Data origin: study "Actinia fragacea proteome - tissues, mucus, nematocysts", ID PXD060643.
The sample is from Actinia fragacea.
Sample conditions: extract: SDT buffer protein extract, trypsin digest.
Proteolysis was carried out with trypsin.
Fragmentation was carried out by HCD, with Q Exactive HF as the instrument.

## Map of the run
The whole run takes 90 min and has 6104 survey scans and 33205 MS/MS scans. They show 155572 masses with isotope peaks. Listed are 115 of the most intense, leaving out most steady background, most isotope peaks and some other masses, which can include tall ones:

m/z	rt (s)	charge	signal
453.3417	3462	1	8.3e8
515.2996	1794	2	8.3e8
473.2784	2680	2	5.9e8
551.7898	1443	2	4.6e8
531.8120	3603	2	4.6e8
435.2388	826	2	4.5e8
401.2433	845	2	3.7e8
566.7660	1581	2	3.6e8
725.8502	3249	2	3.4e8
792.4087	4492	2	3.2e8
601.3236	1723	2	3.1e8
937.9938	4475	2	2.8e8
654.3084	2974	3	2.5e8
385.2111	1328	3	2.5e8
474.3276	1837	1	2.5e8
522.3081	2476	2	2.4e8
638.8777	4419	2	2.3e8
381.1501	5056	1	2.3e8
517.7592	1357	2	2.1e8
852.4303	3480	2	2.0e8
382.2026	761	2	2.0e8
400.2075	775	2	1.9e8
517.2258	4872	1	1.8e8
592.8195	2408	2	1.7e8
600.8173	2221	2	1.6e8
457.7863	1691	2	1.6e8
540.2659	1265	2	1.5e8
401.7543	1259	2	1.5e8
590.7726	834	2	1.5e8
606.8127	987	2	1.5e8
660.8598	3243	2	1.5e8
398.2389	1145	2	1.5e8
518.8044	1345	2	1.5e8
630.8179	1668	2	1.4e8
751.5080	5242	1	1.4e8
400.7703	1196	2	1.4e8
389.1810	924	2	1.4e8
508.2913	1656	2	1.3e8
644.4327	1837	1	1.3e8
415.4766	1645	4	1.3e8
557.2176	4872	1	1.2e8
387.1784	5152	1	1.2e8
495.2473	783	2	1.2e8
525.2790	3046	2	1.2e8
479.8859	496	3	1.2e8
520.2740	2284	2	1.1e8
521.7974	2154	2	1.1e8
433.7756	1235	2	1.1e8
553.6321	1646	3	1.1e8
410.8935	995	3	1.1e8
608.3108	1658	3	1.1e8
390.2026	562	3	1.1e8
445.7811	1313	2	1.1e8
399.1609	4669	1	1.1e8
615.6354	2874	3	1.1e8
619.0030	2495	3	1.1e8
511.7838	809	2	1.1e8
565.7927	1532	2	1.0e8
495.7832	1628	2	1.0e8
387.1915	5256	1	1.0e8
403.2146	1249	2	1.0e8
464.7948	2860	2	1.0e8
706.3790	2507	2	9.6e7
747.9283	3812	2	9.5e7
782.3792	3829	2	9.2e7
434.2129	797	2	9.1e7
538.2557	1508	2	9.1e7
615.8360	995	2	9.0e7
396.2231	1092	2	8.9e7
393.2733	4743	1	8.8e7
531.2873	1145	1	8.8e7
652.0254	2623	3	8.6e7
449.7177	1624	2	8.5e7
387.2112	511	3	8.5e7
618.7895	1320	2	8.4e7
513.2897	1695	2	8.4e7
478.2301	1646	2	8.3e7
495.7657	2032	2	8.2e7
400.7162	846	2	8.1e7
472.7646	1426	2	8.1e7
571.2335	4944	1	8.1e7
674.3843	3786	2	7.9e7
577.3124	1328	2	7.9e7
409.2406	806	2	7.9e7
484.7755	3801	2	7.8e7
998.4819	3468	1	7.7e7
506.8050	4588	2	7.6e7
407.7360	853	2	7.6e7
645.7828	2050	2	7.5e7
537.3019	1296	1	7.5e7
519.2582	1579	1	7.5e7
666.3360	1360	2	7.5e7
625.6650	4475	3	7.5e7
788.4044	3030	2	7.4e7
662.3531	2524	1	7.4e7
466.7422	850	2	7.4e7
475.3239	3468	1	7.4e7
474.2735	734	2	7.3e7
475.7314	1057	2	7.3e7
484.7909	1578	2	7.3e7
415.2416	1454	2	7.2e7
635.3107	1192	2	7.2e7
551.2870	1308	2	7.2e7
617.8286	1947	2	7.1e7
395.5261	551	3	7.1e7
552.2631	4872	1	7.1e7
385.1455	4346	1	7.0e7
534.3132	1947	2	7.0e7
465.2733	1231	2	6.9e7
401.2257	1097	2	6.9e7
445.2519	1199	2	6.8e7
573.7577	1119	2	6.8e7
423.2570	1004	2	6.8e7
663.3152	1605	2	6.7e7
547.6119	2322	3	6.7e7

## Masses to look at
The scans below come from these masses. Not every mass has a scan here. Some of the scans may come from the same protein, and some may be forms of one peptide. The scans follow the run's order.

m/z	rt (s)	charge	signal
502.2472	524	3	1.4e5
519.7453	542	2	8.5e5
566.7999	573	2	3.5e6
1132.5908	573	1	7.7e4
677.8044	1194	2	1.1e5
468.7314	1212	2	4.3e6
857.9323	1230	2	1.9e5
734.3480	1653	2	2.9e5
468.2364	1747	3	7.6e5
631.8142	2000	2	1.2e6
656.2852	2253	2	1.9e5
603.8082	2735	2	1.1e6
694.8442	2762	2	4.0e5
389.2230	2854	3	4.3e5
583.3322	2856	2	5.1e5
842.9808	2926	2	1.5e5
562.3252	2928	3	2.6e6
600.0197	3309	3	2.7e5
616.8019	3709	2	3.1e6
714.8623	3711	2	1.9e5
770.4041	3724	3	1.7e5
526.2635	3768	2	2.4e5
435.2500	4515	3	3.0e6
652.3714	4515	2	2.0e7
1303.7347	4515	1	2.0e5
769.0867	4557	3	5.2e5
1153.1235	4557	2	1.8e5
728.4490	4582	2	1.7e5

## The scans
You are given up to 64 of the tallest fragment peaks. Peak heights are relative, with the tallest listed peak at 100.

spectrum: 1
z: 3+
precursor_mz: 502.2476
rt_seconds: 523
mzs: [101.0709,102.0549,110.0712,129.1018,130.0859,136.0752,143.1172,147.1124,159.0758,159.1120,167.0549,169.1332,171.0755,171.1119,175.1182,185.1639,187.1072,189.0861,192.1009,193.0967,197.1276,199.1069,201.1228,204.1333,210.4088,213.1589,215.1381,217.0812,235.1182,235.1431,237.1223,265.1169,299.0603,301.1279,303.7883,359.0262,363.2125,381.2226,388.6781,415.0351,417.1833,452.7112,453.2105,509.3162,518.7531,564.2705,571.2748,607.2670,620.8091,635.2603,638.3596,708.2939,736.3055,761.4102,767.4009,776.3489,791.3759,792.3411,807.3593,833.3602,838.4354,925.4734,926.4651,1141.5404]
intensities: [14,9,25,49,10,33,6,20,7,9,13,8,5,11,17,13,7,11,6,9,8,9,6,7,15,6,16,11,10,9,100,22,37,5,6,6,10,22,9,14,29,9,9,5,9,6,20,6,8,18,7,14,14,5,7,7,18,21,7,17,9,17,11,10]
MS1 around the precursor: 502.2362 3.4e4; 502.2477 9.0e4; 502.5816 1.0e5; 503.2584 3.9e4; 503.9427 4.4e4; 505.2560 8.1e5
Potential peptides:
- TYVSESAEEKPHK (confidence 0.99)
From: Beta-arrestin-1-like isoform X1 (LOC116300307, A0A6P8IEZ3, Actinia tenebrosa)
Fragment assignments: a2+ (237.1223), y1-H2O+ (129.1018), imm Y (136.0752), imm H (110.0712), b2+ (265.1169), y3+ (381.2226), y10++ (571.2748), y1+ (147.1124), y8+ (925.4734), y1-NH3+ (130.0859), y10+ (1141.5404), y3-H2O+ (363.2125), imm E (102.0549), y9-H2O++ (518.7531), y7+ (838.4354), y11++ (620.8091), y5+ (638.3596), y6+ (767.4009), y4+ (509.3162)

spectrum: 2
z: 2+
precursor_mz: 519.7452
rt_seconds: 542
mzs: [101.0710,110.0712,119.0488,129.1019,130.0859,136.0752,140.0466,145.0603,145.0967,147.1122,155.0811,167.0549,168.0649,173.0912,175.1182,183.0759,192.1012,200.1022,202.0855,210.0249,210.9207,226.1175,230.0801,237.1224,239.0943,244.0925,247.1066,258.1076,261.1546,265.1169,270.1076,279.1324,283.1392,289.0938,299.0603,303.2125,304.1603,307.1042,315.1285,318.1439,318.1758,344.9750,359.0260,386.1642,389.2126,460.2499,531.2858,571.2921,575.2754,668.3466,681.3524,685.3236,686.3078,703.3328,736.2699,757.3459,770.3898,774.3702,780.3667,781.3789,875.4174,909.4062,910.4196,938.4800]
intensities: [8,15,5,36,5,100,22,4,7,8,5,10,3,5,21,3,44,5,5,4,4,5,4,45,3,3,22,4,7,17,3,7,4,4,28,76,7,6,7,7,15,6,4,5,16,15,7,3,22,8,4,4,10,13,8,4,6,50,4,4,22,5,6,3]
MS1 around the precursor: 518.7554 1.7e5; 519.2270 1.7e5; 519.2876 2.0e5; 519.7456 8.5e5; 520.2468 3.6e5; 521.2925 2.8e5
Potential peptides:
- YTAQDAAGNK (confidence 0.99)
From: Uncharacterized protein LOC116298958 (LOC116298958, A0A6P8I4B5, Actinia tenebrosa)
Fragment assignments: imm Y (136.0752), y8+ (774.3702), a2+ (237.1224), y1-H2O+ (129.1019), y6+ (575.2754), b2-H2O+ (247.1066), y9+ (875.4174), b2+ (265.1169), y4+ (389.2126), y5+ (460.2499), y3+ (318.1758), y7+ (703.3328), y7-NH3+ (686.3078), y1+ (147.1122), imm Q (101.0710), internal TA-CO (145.0967), b3-H2O+ (318.1439), internal AQD (315.1285), y2+ (261.1546), internal AQDA (386.1642), y1-NH3+ (130.0859), internal TA (173.0912), internal TA-H2O (155.0811), internal AQ (200.1022), y8-NH3+ (757.3459), internal DAA (258.1076), y7-H2O+ (685.3236), internal QD (244.0925)

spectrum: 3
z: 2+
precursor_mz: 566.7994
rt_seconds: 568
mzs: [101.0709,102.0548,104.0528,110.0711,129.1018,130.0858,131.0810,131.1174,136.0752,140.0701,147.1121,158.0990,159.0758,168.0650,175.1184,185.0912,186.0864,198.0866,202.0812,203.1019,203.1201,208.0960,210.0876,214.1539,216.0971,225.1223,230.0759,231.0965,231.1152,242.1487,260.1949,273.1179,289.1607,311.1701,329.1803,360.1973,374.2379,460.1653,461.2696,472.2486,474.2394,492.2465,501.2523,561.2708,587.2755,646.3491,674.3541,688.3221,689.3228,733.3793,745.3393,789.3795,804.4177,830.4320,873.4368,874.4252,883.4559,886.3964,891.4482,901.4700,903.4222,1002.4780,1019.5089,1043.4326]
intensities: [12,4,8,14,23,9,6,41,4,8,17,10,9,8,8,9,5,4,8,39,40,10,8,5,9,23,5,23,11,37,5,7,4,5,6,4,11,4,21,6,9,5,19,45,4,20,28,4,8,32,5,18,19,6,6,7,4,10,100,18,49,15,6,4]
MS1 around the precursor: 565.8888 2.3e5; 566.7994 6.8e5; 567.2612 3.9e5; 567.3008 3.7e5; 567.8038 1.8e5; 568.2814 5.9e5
Potential peptides:
- IQSASGQSNLK (confidence 0.99)
From: Retinal dehydrogenase 1-like (LOC116308659, A0A6P8J5M4, Actinia tenebrosa)
Fragment assignments: y9+ (891.4482), b2+ (242.1487), y7+ (733.3793), b2-NH3+ (225.1223), y1-H2O+ (129.1018), y4+ (461.2696), y6+ (646.3491), y8+ (804.4177), y10-H2O++ (501.2523), y1+ (147.1121), y10-NH3+ (1002.4780), imm Q (101.0709), y3+ (374.2379), internal ASG (216.0971), y1-NH3+ (130.0858), internal SGQ (273.1179), y9-NH3+ (874.4252), y9-H2O+ (873.4368), y10+ (1019.5089), b3+ (329.1803), b3-H2O+ (311.1701), y2+ (260.1949), a2+ (214.1539), internal ASG-H2O (198.0866)

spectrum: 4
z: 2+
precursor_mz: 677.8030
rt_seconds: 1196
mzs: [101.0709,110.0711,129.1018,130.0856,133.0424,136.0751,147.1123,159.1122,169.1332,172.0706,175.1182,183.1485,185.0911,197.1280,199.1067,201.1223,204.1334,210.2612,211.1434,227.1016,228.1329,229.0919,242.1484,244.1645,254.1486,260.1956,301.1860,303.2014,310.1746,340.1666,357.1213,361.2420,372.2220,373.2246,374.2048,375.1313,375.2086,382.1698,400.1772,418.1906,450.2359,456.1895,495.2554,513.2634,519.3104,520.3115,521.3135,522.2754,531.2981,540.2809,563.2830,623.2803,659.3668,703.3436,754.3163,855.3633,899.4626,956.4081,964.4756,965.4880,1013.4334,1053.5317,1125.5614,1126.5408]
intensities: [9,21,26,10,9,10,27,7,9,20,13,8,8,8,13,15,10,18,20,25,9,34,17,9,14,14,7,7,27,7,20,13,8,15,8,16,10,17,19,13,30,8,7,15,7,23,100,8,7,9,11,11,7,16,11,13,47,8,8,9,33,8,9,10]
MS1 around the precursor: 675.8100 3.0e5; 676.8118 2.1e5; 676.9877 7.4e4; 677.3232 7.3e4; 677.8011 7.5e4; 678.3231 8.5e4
Potential peptides:
- NGGLGTTMGC(cam)TGTK (confidence 0.99)
From: UTP--glucose-1-phosphate uridylyltransferase (LOC116294383, A0A6P8HQL2, Actinia tenebrosa)
Fragment assignments: b3+ (229.0919), y10+ (1013.4334), y1+ (147.1123), y1-H2O+ (129.1018), b2+ (172.0706), b5-NH3+ (382.1698), y8+ (855.3633), y7+ (754.3163), y6+ (623.2803), y1-NH3+ (130.0856), imm C(cam) (133.0424), y9+ (956.4081)

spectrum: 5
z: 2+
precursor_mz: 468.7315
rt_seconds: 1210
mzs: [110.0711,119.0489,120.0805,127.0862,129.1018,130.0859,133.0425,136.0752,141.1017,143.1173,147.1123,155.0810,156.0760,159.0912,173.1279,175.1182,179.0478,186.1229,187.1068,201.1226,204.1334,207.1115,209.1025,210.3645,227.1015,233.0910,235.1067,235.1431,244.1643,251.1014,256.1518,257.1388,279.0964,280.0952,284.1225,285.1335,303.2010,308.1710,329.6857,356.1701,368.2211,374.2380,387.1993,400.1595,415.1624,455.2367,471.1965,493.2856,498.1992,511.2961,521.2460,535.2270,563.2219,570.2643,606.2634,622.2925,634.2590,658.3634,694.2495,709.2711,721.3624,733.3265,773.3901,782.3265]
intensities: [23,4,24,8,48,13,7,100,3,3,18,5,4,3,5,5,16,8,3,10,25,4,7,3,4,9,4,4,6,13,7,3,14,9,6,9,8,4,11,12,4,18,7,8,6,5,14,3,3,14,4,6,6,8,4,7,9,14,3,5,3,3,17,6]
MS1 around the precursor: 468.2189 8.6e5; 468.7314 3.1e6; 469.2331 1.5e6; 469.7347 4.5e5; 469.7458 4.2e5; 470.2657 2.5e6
Potential peptides:
- YDFHAVGK (confidence 0.99)
From: DBH-like monooxygenase protein 2 homolog (LOC116291339, A0A6P8HF57, Actinia tenebrosa)
Fragment assignments: imm Y (136.0752), y1-H2O+ (129.1018), y2+ (204.1334), imm F (120.0805), imm H (110.0711), y4+ (374.2380), y1+ (147.1123), y7+ (773.3901), internal DFHA (471.1965), y5+ (511.2961), b2+ (279.0964), y6+ (658.3634), a2+ (251.1014), y1-NH3+ (130.0859), internal FHA (356.1701), y6++ (329.6857), b5+ (634.2590), internal FH (285.1335), y3+ (303.2010), internal DFH (400.1595), y2-H2O+ (186.1229), internal HA (209.1025), y7++ (387.1993), y5++ (256.1518), b4+ (563.2219), a4+ (535.2270), internal FHAV (455.2367), a5+ (606.2634), internal HAV (308.1710), b6+ (733.3265), internal FH-CO (257.1388), y2-NH3+ (187.1068)

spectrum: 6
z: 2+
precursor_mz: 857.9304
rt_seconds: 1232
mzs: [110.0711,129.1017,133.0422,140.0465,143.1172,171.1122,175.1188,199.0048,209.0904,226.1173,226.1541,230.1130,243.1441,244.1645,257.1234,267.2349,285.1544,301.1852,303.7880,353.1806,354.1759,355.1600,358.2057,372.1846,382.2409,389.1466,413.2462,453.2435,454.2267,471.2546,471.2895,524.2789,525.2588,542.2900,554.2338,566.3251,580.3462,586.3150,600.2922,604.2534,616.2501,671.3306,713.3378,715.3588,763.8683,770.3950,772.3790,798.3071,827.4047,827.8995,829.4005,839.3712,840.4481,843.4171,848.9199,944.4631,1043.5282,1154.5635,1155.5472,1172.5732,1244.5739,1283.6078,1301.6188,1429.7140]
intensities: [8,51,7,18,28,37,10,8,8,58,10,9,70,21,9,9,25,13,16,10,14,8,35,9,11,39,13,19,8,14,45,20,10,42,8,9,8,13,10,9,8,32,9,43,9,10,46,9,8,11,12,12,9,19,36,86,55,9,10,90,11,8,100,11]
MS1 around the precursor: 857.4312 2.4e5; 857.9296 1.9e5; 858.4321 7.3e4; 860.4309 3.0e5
Potential peptides: unassigned

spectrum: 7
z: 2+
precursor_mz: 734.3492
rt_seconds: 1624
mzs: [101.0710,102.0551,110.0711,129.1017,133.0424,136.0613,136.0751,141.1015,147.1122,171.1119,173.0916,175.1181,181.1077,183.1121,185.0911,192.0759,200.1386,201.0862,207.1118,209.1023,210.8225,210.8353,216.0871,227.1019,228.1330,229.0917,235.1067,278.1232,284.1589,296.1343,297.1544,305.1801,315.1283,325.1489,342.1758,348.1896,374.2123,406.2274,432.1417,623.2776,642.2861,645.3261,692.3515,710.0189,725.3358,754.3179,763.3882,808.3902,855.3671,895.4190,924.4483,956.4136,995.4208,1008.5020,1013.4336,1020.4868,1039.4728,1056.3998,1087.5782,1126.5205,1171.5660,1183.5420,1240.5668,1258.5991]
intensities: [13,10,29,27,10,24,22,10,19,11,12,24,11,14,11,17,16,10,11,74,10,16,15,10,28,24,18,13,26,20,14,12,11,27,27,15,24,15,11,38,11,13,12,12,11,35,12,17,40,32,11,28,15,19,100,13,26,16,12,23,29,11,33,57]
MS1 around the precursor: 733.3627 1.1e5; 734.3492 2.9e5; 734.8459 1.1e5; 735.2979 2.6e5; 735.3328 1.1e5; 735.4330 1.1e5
Compared with scan 4, the neutral mass is about 113.09 Da heavier. Recurring here: scan 4's y1+, y6+, y7+, y8+, y9+ and y10+. Shifted by that mass: scan 4's b3+ to 342.1758 (b4+ here).
Potential peptides:
- LNGGLGTTMGC(cam)TGTK (confidence 0.99)
From: UTP--glucose-1-phosphate uridylyltransferase (LOC116294383, A0A6P8HQL2, Actinia tenebrosa)
Fragment assignments: y10+ (1013.4336), y8+ (855.3671), y6+ (623.2776), y7+ (754.3179), y13+ (1240.5668), b2+ (228.1330), y9+ (956.4136), b4-NH3+ (325.1489), y1-H2O+ (129.1017), b4+ (342.1758), internal NGG (229.0917), y11+ (1126.5205), y1+ (147.1122), a2+ (200.1386), y10-H2O+ (995.4208), y4+ (406.2274), y3+ (305.1801), parent-H2O++ (725.3358), y12+ (1183.5420), imm C(cam) (133.0424)

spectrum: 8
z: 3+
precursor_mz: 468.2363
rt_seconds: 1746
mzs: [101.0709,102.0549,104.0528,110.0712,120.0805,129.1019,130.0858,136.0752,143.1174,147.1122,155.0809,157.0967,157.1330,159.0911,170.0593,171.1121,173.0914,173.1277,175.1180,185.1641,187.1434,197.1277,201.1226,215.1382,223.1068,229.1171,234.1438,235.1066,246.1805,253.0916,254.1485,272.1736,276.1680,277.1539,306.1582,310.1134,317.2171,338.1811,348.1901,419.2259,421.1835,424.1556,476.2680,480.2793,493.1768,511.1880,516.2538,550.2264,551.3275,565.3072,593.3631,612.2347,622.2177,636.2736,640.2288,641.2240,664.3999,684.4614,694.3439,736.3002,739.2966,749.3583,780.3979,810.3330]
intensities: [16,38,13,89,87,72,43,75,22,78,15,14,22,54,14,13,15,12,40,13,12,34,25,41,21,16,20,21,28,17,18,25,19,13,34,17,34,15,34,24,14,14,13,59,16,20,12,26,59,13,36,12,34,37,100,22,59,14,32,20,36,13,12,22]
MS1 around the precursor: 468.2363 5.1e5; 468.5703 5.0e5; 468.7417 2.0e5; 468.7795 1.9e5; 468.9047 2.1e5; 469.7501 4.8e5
Potential peptides:
- DGHGGSEVALYAVK (confidence 0.99)
From: protein-serine/threonine phosphatase (LOC116293605, A0A6P8HKL3, Actinia tenebrosa)
Fragment assignments: b7+ (640.2288), imm H (110.0712), y1+ (147.1122), imm Y (136.0752), y1-H2O+ (129.1019), y6+ (664.3999), y4+ (480.2793), y1-NH3+ (130.0858), imm E (102.0549), y5+ (593.3631), b8+ (739.2966), y3+ (317.2171), b7-H2O+ (622.2177), internal ALY (348.1901), y2+ (246.1805), internal ALYA (419.2259), b9+ (810.3330), b6+ (511.1880), b3+ (310.1134), b6-H2O+ (493.1768), b5+ (424.1556), a7+ (612.2347)

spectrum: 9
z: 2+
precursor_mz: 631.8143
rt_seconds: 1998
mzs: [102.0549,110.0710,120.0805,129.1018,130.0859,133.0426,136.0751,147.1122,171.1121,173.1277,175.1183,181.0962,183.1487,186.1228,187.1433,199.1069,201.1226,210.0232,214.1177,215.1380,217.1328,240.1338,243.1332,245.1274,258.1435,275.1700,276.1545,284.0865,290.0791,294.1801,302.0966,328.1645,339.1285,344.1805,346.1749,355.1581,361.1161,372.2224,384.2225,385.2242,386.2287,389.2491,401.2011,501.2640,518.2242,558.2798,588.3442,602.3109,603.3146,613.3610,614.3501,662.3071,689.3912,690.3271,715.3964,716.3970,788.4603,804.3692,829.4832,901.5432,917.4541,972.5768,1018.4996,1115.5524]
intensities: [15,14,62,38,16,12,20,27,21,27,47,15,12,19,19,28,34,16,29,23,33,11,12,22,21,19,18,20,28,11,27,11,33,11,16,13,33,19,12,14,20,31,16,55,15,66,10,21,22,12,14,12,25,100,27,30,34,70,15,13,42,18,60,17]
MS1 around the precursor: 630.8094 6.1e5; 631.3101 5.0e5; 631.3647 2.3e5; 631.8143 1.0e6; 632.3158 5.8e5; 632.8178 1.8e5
Potential peptides:
- FPTINPSTEEK (confidence 0.99)
From: Retinal dehydrogenase 1-like (LOC116308659, A0A6P8J5M4, Actinia tenebrosa)
Fragment assignments: y6+ (690.3271), y7+ (804.3692), y10++ (558.2798), imm F (120.0805), y9+ (1018.4996), y8+ (917.4541), y1-H2O+ (129.1018), a2+ (217.1328), y1+ (147.1122), b2+ (245.1274), y2-H2O+ (258.1435), y2+ (276.1545), y10+ (1115.5524), b3+ (346.1749), y1-NH3+ (130.0859), imm E (102.0549), b3-H2O+ (328.1645)

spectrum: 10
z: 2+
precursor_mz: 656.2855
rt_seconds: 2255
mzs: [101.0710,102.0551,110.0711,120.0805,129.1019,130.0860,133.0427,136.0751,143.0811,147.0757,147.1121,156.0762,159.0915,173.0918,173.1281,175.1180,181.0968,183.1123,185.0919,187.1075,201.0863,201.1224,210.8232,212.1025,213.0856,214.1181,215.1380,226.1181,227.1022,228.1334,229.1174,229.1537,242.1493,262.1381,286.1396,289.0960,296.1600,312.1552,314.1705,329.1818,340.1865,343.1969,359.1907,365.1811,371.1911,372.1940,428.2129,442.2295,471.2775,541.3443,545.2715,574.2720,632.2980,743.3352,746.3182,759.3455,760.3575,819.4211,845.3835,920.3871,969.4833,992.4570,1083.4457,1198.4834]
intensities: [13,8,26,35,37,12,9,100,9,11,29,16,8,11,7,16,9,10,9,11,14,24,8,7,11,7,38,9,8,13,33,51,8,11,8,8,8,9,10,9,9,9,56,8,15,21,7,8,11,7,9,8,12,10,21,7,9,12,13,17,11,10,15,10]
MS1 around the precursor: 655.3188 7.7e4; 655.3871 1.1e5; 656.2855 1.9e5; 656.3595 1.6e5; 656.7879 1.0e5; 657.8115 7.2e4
Potential peptides:
- LDYC(cam)QSWPDK (confidence 0.99)
From: Uncharacterized protein LOC116293198 (LOC116293198, A0A6P8HV39, Actinia tenebrosa)
Fragment assignments: imm Y (136.0751), y3+ (359.1907), y1-H2O+ (129.1019), b2+ (229.1174), y1+ (147.1121), a2+ (201.1224), y7+ (920.3871), y8+ (1083.4457), imm Q (101.0710), y5+ (632.2980), y1-NH3+ (130.0860), y2+ (262.1381), y9+ (1198.4834), y6-NH3+ (743.3352), y4+ (545.2715), y6+ (760.3575), imm C(cam) (133.0427), imm W (159.0915)

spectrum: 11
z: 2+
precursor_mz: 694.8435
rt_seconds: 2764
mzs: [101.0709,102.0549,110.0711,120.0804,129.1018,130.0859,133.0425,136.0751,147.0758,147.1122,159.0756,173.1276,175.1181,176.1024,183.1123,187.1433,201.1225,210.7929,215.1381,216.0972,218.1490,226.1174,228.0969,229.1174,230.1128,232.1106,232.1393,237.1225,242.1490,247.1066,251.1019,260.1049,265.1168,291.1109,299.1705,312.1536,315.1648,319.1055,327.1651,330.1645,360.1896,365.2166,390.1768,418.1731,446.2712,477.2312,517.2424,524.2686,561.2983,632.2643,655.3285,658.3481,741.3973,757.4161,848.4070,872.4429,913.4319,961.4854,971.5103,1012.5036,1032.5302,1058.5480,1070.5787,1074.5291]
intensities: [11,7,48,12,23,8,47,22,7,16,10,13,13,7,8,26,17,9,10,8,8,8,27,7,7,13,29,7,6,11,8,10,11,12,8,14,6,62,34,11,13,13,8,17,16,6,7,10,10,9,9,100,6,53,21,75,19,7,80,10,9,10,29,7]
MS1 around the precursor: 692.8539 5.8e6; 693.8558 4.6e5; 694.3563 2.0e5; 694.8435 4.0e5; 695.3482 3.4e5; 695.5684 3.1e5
Potential peptides:
- TGC(cam)VVDVPTLDGR (confidence 0.99)
From: DnaJ homolog subfamily B member 13 (LOC116304531, A0A6P8IVH7, Actinia tenebrosa)
Fragment assignments: y6+ (658.3481), y9+ (971.5103), y8+ (872.4429), b3+ (319.1055), y7+ (757.4161), imm C(cam) (133.0425), y10+ (1070.5787), y2+ (232.1393), internal TL-CO (187.1433), internal LD-CO (201.1225), b4+ (418.1731), internal DVP (312.1536), internal C(cam)V-CO (232.1106), y1+ (175.1181), a3+ (291.1109), internal TLD (330.1645), y5+ (561.2983), internal TL (215.1381), b2+ (159.0756), internal C(cam)V (260.1049), b6+ (632.2643), a4+ (390.1768), b5+ (517.2424), internal LD (229.1174)

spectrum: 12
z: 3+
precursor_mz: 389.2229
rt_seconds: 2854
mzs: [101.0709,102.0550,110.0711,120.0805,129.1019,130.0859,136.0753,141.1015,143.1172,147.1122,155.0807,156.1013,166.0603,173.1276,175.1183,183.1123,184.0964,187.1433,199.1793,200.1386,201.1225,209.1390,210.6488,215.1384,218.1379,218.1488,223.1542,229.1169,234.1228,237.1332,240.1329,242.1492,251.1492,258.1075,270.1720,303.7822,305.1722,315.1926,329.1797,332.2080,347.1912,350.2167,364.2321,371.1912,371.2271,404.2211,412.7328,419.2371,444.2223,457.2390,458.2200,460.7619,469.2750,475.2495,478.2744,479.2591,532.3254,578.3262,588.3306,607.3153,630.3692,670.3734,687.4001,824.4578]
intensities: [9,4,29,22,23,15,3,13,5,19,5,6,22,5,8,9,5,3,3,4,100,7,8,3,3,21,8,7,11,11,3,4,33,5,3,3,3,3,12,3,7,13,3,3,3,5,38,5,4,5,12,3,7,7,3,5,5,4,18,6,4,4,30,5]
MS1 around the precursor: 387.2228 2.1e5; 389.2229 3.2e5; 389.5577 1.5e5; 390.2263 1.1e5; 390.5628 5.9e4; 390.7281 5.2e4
Potential peptides:
- DLIHVLQEAK (confidence 0.99)
From: RNA helicase (LOC116288721, A0A6P8H4Y0, Actinia tenebrosa)
Fragment assignments: a2+ (201.1225), y7++ (412.7328), internal IH (251.1492), y6+ (687.4001), imm H (110.0711), y1-H2O+ (129.1019), y2+ (218.1488), y1+ (147.1122), y5+ (588.3306), y1-NH3+ (130.0859), internal IHV (350.2167), y3-H2O+ (329.1797), y4-NH3+ (458.2200), internal HV (237.1332), imm Q (101.0709), internal IH-CO (223.1542), b2+ (229.1169), internal HV-CO (209.1390), y8++ (469.2750), y3+ (347.1912), y4+ (475.2495), y7+ (824.4578), y4-H2O+ (457.2390), y7-NH3++ (404.2211), b4+ (479.2591), internal QE (258.1075), internal LQ (242.1492), b5+ (578.3262), imm E (102.0550), y6-NH3+ (670.3734), y2-H2O+ (200.1386), internal LIH (364.2321), internal HVLQ (478.2744), b4++ (240.1329), y8-NH3++ (460.7619), internal LQE (371.1912)

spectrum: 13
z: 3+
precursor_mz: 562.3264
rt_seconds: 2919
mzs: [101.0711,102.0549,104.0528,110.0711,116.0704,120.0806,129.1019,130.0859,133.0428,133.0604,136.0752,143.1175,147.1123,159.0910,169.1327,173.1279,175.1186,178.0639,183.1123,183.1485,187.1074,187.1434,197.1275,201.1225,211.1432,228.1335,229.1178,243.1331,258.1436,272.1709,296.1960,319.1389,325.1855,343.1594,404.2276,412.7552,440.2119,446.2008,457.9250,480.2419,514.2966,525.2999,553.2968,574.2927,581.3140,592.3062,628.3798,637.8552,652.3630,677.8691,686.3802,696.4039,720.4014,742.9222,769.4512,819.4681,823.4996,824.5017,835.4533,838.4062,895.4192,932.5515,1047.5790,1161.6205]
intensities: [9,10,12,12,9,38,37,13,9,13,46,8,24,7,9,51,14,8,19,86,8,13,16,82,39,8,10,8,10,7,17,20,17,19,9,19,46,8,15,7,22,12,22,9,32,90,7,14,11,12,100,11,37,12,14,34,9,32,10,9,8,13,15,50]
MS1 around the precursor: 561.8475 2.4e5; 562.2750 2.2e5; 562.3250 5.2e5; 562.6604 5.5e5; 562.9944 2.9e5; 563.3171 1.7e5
Potential peptides:
- ISIPINDIVKPGYQK (confidence 0.99)
From: DnaJ homolog subfamily B member 13 (LOC116304531, A0A6P8IVH7, Actinia tenebrosa)
Fragment assignments: y12++ (686.3802), y5+ (592.3062), internal IP-CO (183.1485), b2+ (201.1225), a2+ (173.1279), y10+ (1161.6205), internal PIND (440.2119), imm Y (136.0752), internal IP (211.1432), y6+ (720.4014), y1-H2O+ (129.1019), y7+ (819.4681), y10++ (581.3140), y1+ (147.1123), internal PINDI (553.2968), b2-H2O+ (183.1123), internal IND (343.1594), internal PIN (325.1855), b3-H2O+ (296.1960), y9+ (1047.5790), y12+++ (457.9250), y11++ (637.8552), y8+ (932.5515), y1-NH3+ (130.0859), y13++ (742.9222), y12-NH3++ (677.8691), internal PINDIV (652.3630), y2-NH3+ (258.1436), internal DI (229.1178), imm Q (101.0711), internal IN (228.1335), internal PGYQ (446.2008)

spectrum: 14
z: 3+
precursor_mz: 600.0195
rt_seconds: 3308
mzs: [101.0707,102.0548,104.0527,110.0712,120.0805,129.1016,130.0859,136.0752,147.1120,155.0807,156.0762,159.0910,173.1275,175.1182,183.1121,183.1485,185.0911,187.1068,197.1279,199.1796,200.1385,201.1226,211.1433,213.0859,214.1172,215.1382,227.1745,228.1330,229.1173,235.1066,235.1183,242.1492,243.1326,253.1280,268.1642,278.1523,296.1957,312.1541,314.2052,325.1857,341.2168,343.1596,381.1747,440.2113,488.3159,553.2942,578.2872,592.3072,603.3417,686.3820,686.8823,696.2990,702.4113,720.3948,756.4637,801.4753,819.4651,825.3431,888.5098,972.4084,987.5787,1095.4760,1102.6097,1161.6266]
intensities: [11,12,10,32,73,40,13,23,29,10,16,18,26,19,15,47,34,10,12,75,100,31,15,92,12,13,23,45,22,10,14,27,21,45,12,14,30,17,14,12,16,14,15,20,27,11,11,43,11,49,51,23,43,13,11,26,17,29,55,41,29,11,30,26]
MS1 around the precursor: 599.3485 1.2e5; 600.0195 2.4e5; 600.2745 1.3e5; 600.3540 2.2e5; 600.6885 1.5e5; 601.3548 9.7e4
Compared with scan 13, this peptide measures about 113.08 Da heavier. Recurring here: scan 13's y1+, y5+, y6+, y7+, y10+ and y12++. Shifted by that mass: that scan's b2+ to 314.2052 (b3+ here).
Potential peptides:
- LISIPINDIVKPGYQK (confidence 0.99)
From: DnaJ homolog subfamily B member 13 (LOC116304531, A0A6P8IVH7, Actinia tenebrosa)
Fragment assignments: a2+ (199.1796), y12++ M+1 (686.8823), y12++ (686.3820), y5+ (592.3072), y1-H2O+ (129.1016), b3-H2O+ (296.1957), y1+ (147.1120), y10+ (1161.6266), b2+ (227.1745), imm Y (136.0752), internal PIND (440.2113), y7+ (819.4651), b3+ (314.2052), internal IND (343.1596), y6+ (720.3948), y1-NH3+ (130.0859), internal PIN (325.1857), internal PINDI (553.2942), imm Q (101.0707)

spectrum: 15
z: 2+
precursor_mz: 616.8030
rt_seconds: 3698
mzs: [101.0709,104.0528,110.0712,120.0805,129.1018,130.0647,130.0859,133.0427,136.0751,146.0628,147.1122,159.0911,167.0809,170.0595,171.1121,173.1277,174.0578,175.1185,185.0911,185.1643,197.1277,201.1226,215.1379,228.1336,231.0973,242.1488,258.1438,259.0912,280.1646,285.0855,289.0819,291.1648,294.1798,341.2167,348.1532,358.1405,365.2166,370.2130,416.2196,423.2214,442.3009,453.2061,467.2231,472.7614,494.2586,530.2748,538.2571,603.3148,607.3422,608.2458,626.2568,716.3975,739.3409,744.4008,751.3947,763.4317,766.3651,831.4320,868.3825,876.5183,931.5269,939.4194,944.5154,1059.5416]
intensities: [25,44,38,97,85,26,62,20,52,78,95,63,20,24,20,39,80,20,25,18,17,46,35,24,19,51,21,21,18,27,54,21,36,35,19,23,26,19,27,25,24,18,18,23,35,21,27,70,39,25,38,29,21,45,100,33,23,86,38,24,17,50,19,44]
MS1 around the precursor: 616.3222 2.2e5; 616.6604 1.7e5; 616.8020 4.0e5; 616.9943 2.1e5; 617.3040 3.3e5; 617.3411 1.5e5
Potential peptides:
- (ac)-MDLSHIEAFK (confidence 0.99)
From: UTP--glucose-1-phosphate uridylyltransferase (LOC116294383, A0A6P8HQL2, Actinia tenebrosa)
Fragment assignments: imm F (120.0805), y1+ (147.1122), y7+ (831.4320), y1-H2O+ (129.1018), b1+ (174.0578), a1+ (146.0628), y1-NH3+ (130.0859), b2+ (289.0819), b8+ (939.4194), internal LS (201.1226), y6+ (744.4008), imm M (104.0528), y9+ (1059.5416), internal LS-CO (173.1277), y5+ (607.3422), b5+ (626.2568), b7+ (868.3825), imm H (110.0712), y2+ (294.1798), y4+ (494.2586), y7++ (416.2196), y3+ (365.2166), b5-H2O+ (608.2458), y8++ (472.7614), b6+ (739.3409), y9++ (530.2748), y8+ (944.5154), internal EAF (348.1532), internal DLSH (453.2061), internal SHIE (467.2231)

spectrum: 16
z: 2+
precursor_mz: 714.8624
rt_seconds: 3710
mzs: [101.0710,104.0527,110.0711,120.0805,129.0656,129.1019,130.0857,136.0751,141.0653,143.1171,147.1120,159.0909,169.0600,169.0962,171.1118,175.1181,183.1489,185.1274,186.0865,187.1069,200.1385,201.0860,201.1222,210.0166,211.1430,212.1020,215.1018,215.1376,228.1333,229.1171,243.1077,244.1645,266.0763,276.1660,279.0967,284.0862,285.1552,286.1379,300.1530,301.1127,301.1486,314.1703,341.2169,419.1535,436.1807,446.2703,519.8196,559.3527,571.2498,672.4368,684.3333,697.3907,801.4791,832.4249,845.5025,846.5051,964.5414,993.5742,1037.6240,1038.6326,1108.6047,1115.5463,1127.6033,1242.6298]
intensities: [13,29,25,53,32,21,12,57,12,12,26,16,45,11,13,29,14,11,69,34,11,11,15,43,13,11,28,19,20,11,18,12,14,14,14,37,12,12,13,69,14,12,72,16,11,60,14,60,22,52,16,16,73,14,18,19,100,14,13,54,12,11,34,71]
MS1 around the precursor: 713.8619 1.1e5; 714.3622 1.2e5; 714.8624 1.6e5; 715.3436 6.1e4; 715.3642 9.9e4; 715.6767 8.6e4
Potential peptides:
- GQDYYEILGLTR at M+1 (confidence 0.99)
From: DnaJ homolog subfamily B member 13 (LOC116304531, A0A6P8IVH7, Actinia tenebrosa)
Fragment assignments: y8+ (964.5414), y7+ (801.4791), y10+ (1242.6298), b2+ (186.0865), b3+ (301.1127), y4+ (446.2703), y5+ (559.3527), imm Y (136.0751), y6+ (672.4368), b2-NH3+ (169.0600), b3-NH3+ (284.0862), y9+ (1127.6033), y1+ (175.1181), internal LT (215.1376), internal DY (279.0967), y2+ (276.1660), internal LG (171.1118), imm Q (101.0710), internal LG-CO (143.1171)

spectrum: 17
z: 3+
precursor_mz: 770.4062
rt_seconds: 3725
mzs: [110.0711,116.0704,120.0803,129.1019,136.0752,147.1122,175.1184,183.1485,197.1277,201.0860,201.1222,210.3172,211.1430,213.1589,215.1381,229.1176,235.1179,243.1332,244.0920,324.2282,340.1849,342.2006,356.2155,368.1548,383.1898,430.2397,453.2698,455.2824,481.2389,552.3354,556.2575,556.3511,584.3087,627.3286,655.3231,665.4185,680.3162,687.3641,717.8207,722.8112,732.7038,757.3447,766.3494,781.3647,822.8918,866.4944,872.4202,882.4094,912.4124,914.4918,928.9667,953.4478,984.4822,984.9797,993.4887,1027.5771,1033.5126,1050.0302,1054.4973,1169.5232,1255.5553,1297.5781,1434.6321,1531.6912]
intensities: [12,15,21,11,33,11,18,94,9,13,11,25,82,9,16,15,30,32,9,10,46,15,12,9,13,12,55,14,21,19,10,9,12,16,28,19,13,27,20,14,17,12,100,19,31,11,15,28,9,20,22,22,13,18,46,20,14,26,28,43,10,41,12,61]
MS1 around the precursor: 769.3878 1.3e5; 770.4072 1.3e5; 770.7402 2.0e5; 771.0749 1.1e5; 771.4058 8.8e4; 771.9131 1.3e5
Potential peptides:
- LPLEIVLPHQDTATTTMC(cam)LR (confidence 0.99)
From: Uncharacterized protein LOC116293198 (LOC116293198, A0A6P8HV39, Actinia tenebrosa)
Fragment assignments: y13++ (766.3494), a2+ (183.1485), b2+ (211.1430), y13+ (1531.6912), b4+ (453.2698), internal PLE (340.1849), y17++ (993.4887), y10+ (1169.5232), y11+ (1297.5781), internal LE (243.1332), y14++ (822.8918), internal PH (235.1179), y7+ (882.4094), y9+ (1054.4973), y18++ (1050.0302), y16++ (928.9667), y8+ (953.4478), y12++ (717.8207), b6+ (665.4185), y6+ (781.3647), internal PLEIV (552.3354), y1+ (175.1184), y17-NH3++ (984.9797), y19+++ (732.7038), internal LE-CO (215.1381), internal EIV (342.2006), y15++ (872.4202), internal LEIV (455.2824), y17-H2O++ (984.4822), y5+ (680.3162), internal LEI (356.2155), y13-H2O++ (757.3447), imm H (110.0711), y12+ (1434.6321), b3+ (324.2282), internal IV (213.1589), internal QD (244.0920)

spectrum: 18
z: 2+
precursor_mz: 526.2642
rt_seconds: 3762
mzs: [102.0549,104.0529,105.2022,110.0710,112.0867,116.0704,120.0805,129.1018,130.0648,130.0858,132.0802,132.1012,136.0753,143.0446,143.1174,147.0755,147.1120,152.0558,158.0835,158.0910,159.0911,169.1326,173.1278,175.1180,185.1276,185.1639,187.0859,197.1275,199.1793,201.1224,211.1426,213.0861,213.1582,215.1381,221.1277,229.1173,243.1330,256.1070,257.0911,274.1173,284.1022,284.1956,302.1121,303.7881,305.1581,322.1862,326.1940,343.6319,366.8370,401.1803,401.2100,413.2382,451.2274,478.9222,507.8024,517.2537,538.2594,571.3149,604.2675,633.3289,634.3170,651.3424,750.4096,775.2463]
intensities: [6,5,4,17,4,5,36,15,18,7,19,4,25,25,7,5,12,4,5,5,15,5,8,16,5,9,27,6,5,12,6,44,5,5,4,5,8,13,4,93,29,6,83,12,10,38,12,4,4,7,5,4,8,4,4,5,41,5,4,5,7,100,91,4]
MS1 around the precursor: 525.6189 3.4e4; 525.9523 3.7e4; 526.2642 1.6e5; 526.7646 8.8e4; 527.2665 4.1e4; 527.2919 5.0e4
Potential peptides:
- DWVLSEFR (confidence 0.99)
From: RNA helicase (LOC116288721, A0A6P8H4Y0, Actinia tenebrosa)
Fragment assignments: y5+ (651.3424), a2+ (274.1173), y6+ (750.4096), b2+ (302.1121), y4+ (538.2594), y2+ (322.1862), imm F (120.0805), b2-H2O+ (284.1022), y1+ (175.1180), imm W (159.0911), internal LS (201.1224), y2-NH3+ (305.1581), internal VL-CO (185.1639), y3+ (451.2274), internal LS-CO (173.1278), b3+ (401.1803), y5-NH3+ (634.3170), imm E (102.0549), y1-NH3+ (158.0910), y5-H2O+ (633.3289), parent-H2O++ (517.2537), internal VL (213.1582), imm R-NH3 (112.0867)

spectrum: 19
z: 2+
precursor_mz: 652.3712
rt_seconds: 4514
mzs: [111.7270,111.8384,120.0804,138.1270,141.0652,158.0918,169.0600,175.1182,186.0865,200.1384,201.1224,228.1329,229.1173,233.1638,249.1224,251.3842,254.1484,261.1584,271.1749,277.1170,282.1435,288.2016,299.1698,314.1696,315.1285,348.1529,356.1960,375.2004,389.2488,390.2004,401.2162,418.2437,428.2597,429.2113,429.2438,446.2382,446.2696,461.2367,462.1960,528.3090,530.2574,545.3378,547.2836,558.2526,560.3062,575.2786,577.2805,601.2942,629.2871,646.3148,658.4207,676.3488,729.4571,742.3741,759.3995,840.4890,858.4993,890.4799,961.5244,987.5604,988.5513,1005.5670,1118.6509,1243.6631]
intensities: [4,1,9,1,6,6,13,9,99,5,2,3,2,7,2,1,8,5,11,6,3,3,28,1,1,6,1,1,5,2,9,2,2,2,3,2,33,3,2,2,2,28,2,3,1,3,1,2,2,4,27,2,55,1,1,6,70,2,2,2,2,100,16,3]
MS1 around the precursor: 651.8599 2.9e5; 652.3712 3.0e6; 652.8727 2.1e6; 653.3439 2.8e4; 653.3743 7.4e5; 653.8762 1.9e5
Potential peptides:
- ANIFEALVGTLR (confidence 0.99)
From: Costars family protein v1g158749-like (LOC116299369, A0A6P8I5P4, Actinia tenebrosa)
Fragment assignments: y9+ (1005.5670), b2+ (186.0865), y8+ (858.4993), y7+ (729.4571), y4+ (446.2696), b3+ (299.1698), y5+ (545.3378), y6+ (658.4207), y10+ (1118.6509), b2-NH3+ (169.0600), a3+ (271.1749), imm F (120.0804), y1+ (175.1182), internal IF-CO (233.1638), internal FE (277.1170), internal FEA (348.1529), a2+ (158.0918), y8-H2O+ (840.4890), internal NI-CO (200.1384), internal IF (261.1584), y3+ (389.2488), b6+ (646.3148), internal IFEA (461.2367), b3-NH3+ (282.1435), b5+ (575.2786), y4-NH3+ (429.2438), b5-NH3+ (558.2526), internal NI (228.1329), y2+ (288.2016), internal IFE (390.2004), y9-H2O+ (987.5604), a4+ (418.2437), b6-NH3+ (629.2871), b4-NH3+ (429.2113), y5-NH3+ (528.3090), b4+ (446.2382), internal FE-CO (249.1224), a5+ (547.2836), y4-H2O+ (428.2597), b7+ (759.3995), internal EAL (314.1696), b7-NH3+ (742.3741), internal NIF (375.2004)

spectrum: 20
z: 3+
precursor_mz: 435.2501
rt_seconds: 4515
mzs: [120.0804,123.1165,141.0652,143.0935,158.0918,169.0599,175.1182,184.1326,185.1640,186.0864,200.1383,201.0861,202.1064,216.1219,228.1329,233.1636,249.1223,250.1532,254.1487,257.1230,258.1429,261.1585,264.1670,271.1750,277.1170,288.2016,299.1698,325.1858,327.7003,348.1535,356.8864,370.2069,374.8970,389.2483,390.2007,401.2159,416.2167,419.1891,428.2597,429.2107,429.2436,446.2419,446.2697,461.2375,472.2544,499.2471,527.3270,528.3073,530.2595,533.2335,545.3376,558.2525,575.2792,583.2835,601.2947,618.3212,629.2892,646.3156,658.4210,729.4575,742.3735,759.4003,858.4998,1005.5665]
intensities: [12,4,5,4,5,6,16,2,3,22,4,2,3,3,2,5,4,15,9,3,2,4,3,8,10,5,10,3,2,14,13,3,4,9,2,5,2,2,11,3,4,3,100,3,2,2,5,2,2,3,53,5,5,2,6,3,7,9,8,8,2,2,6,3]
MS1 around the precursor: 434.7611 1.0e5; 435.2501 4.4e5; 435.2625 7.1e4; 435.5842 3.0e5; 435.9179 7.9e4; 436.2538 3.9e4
Same neutral mass as scan 19, in a different charge state and at about the same time. The peaks in common include scan 19's y2+, y3+, y4+, y5+, y6+, y7+, y8+ and y9+.
Potential peptides:
- ANIFEALVGTLR (confidence 0.99)
From: Costars family protein v1g158749-like (LOC116299369, A0A6P8I5P4, Actinia tenebrosa)
Fragment assignments: y4+ (446.2697), y5+ (545.3376), b2+ (186.0864), y1+ (175.1182), internal FEA (348.1535), imm F (120.0804), y4-H2O+ (428.2597), b3+ (299.1698), internal FE (277.1170), y3+ (389.2483), b6+ (646.3156), y7+ (729.4575), a3+ (271.1750), y6+ (658.4210), b6-NH3+ (629.2892), b2-NH3+ (169.0599), y8+ (858.4998), b5-NH3+ (558.2525), y5-H2O+ (527.3270), b5+ (575.2792), a2+ (158.0918), internal IF-CO (233.1636), y2+ (288.2016), internal FE-CO (249.1223), internal NI-CO (200.1383), internal IF (261.1585), parent-H2O+++ (429.2436), internal IFEA (461.2375), a6+ (618.3212), y5-H2O++ (264.1670), y9+ (1005.5665), b4-NH3+ (429.2107), b4+ (446.2419), internal NI (228.1329), y5-NH3+ (528.3073), internal IFE (390.2007), b7-NH3+ (742.3735), internal VGT (258.1429), internal EA (201.0861), b7+ (759.4003)

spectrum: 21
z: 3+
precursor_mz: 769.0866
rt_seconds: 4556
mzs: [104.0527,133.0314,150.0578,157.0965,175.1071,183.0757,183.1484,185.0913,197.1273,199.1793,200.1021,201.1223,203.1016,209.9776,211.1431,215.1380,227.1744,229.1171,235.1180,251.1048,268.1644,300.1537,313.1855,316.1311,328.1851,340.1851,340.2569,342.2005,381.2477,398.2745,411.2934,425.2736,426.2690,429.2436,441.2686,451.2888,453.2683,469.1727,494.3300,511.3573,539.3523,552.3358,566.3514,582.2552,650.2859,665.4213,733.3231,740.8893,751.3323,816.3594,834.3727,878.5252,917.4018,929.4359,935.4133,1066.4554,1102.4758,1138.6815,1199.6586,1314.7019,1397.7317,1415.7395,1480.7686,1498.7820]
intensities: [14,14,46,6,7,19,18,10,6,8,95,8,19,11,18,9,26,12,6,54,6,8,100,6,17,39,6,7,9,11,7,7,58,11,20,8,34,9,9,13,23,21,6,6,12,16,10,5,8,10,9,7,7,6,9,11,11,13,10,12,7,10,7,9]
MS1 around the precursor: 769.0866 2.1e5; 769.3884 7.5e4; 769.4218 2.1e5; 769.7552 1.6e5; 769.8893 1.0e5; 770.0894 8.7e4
Potential peptides:
- AQLLLPLEIVLPHQDTATTTM (confidence 0.90)
From: Uncharacterized protein LOC116293198 (LOC116293198, A0A6P8HV39, Actinia tenebrosa)
Fragment assignments: b3+ (313.1855), b2+ (200.1021), b4+ (426.2690), y2+ (251.1048), y1+ (150.0578), internal PLE (340.1851), internal LPLE (453.2683), internal LL (227.1744), b5+ (539.3523), internal PLEIV (552.3358), b2-NH3+ (183.0757), internal TT (203.1016), internal LP (211.1431), internal LP-CO (183.1484), internal PLEIVL (665.4213), imm M (104.0527), a5+ (511.3573), internal PHQDTA (650.2859), y10+ (1102.4758), a4+ (398.2745), internal TT-H2O (185.0913), internal LL-CO (199.1793), internal TT-CO (175.1071), internal EIV (342.2005), b8+ (878.5252), internal LLL (340.2569), internal PH (235.1180)

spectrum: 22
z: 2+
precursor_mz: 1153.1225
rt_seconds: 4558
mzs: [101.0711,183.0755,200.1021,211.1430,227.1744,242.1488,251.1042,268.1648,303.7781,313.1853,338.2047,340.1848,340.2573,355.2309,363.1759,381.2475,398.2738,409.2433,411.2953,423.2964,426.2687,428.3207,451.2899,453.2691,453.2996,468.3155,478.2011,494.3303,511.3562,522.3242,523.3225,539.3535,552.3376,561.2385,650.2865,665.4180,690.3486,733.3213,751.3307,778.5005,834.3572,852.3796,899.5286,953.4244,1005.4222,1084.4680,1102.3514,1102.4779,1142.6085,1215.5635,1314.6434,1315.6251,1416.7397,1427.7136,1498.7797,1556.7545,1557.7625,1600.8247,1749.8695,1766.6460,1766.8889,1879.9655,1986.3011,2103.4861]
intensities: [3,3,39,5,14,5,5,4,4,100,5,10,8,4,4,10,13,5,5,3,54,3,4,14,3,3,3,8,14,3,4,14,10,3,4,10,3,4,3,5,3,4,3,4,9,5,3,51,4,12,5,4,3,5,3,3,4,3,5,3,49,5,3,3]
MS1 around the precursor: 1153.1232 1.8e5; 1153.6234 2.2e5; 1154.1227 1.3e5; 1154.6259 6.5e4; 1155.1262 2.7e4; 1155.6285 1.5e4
Same neutral mass as scan 21, in a different charge state and at about the same time. Shared peaks include scan 21's b2+, b3+, b4+, b5+, y2+ and y10+.
Potential peptides:
- AQLLLPLEIVLPHQDTATTTM (confidence 0.99)
From: Uncharacterized protein LOC116293198 (LOC116293198, A0A6P8HV39, Actinia tenebrosa)
Fragment assignments: b3+ (313.1853), b4+ (426.2687), y10+ (1102.4779), y16+ (1766.8889), b2+ (200.1021), internal LL (227.1744), internal LPLE (453.2691), a5+ (511.3562), b5+ (539.3535), a4+ (398.2738), y11+ (1215.5635), internal PLEIV (552.3376), internal PLE (340.1848), internal PLEIVL (665.4180), y9+ (1005.4222), internal LLL (340.2573), b4-NH3+ (409.2433), y10-H2O+ (1084.4680), y13+ (1427.7136), y2+ (251.1042), internal QL (242.1488), y16-NH3+ (1749.8695), y17+ (1879.9655), internal LP (211.1430), y14+ M+1 (1557.7625), internal PHQ (363.1759), internal PHQDTA (650.2865), internal QLL (355.2309), y14+ (1556.7545), b2-NH3+ (183.0755), internal IVLP (423.2964), b5-NH3+ (522.3242), internal PHQD (478.2011), imm Q (101.0711), internal QLLL (468.3155)

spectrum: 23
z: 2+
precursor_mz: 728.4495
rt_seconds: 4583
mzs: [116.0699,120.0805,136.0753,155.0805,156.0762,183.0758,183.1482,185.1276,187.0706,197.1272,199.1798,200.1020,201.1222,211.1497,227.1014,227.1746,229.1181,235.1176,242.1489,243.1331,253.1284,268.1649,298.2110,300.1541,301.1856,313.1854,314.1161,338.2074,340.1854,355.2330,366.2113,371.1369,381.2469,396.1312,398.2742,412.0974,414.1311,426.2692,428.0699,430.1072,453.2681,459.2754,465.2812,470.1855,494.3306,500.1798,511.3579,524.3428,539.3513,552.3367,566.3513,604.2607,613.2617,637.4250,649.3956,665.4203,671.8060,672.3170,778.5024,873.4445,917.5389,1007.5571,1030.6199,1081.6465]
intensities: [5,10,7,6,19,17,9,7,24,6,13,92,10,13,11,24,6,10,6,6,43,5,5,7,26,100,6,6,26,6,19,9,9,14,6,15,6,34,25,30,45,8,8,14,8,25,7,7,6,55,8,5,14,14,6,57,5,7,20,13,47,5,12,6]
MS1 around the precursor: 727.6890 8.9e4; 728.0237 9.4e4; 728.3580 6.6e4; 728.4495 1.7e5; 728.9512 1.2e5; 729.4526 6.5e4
Compared with scan 22, the neutral mass is about 849.35 Da lighter. Recurring here: scan 22's b2+, b3+, b4+ and b5+. Moved by the same mass: that scan's y9+ to 156.0762 (y1+ here), y10+ to 253.1284 (y2+ here), y11+ to 366.2113 (y3+ here), y16+ to 917.5389 (y8+ here), y17+ to 1030.6199 (y9+ here).
Potential peptides:
- AQLLLPLEIVLPH (confidence 0.99)
From: Uncharacterized protein LOC116293198 (LOC116293198, A0A6P8HV39, Actinia tenebrosa)
Fragment assignments: b3+ (313.1854), b2+ (200.1020), internal PLEIVL (665.4203), internal PLEIV (552.3367), y8+ (917.5389), internal LPLE (453.2681), y2+ (253.1284), b4+ (426.2692), internal PLE (340.1854), y1+ (156.0762), y3+ (366.2113), b2-NH3+ (183.0758), y9+ (1030.6199), y2-H2O+ (235.1176), y4+ (465.2812), y8++ (459.2754), a5+ (511.3579), b5+ (539.3513), a4+ (398.2742), internal QLL (355.2330)

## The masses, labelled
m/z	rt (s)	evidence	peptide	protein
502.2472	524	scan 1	TYVSESAEEKPHK	Beta-arrestin-1-like isoform X1 (A0A6P8IEZ3)
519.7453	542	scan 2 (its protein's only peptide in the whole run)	YTAQDAAGNK	Uncharacterized protein LOC116298958 (A0A6P8I4B5) (rests on one peptide)
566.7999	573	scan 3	IQSASGQSNLK	Retinal dehydrogenase 1-like (A0A6P8J5M4)
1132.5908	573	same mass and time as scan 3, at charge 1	IQSASGQSNLK	Retinal dehydrogenase 1-like (A0A6P8J5M4)
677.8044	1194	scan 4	NGGLGTTMGC(cam)TGTK	UTP--glucose-1-phosphate uridylyltransferase (A0A6P8HQL2)
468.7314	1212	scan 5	YDFHAVGK	DBH-like monooxygenase protein 2 homolog (A0A6P8HF57)
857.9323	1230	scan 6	no label	-
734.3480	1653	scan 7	LNGGLGTTMGC(cam)TGTK	UTP--glucose-1-phosphate uridylyltransferase (A0A6P8HQL2)
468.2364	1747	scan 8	DGHGGSEVALYAVK	protein-serine/threonine phosphatase (A0A6P8HKL3)
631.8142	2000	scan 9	FPTINPSTEEK	Retinal dehydrogenase 1-like (A0A6P8J5M4)
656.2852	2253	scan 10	LDYC(cam)QSWPDK	Uncharacterized protein LOC116293198 (A0A6P8HV39)
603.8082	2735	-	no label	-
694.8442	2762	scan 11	TGC(cam)VVDVPTLDGR	DnaJ homolog subfamily B member 13 (A0A6P8IVH7)
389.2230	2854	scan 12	DLIHVLQEAK	RNA helicase (A0A6P8H4Y0)
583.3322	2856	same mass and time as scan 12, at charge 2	DLIHVLQEAK	RNA helicase (A0A6P8H4Y0)
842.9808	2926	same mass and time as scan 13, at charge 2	ISIPINDIVKPGYQK	DnaJ homolog subfamily B member 13 (A0A6P8IVH7)
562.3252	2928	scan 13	ISIPINDIVKPGYQK	DnaJ homolog subfamily B member 13 (A0A6P8IVH7)
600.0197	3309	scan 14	LISIPINDIVKPGYQK	DnaJ homolog subfamily B member 13 (A0A6P8IVH7)
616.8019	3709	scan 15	(ac)-MDLSHIEAFK	UTP--glucose-1-phosphate uridylyltransferase (A0A6P8HQL2)
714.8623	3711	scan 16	GQDYYEILGLTR at M+1	DnaJ homolog subfamily B member 13 (A0A6P8IVH7)
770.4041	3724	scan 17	LPLEIVLPHQDTATTTMC(cam)LR	Uncharacterized protein LOC116293198 (A0A6P8HV39)
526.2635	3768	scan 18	DWVLSEFR	RNA helicase (A0A6P8H4Y0)
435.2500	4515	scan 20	ANIFEALVGTLR	Costars family protein v1g158749-like (A0A6P8I5P4)
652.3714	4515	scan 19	ANIFEALVGTLR	Costars family protein v1g158749-like (A0A6P8I5P4)
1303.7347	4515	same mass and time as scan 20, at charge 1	ANIFEALVGTLR	Costars family protein v1g158749-like (A0A6P8I5P4)
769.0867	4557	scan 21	AQLLLPLEIVLPHQDTATTTM	Uncharacterized protein LOC116293198 (A0A6P8HV39)
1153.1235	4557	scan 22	AQLLLPLEIVLPHQDTATTTM	Uncharacterized protein LOC116293198 (A0A6P8HV39)
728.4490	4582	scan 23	AQLLLPLEIVLPH	Uncharacterized protein LOC116293198 (A0A6P8HV39)

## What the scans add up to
- Scans 3 and 9: 2 peptides of Retinal dehydrogenase 1-like (LOC116308659, A0A6P8J5M4, Actinia tenebrosa). These scans cover residues 33-43 and 248-258 of its 495 residues.
- Scans 4, 7 and 15: 3 peptides of UTP--glucose-1-phosphate uridylyltransferase (LOC116294383, A0A6P8HQL2, Actinia tenebrosa). These scans cover residues 1-10 and 101-115 of its 492 residues.
- Scans 10, 17, 21, 22 and 23: 4 peptides of Uncharacterized protein LOC116293198 (LOC116293198, A0A6P8HV39, Actinia tenebrosa). These scans cover residues 50-59 and 115-138 of its 214 residues.
- Scans 11, 13, 14 and 16: 4 peptides of DnaJ homolog subfamily B member 13 (LOC116304531, A0A6P8IVH7, Actinia tenebrosa). These scans cover residues 2-13 and 237-265 of its 309 residues.
- Scans 12 and 18: 2 peptides of RNA helicase (LOC116288721, A0A6P8H4Y0, Actinia tenebrosa). These scans cover residues 429-436 and 503-512 of its 708 residues.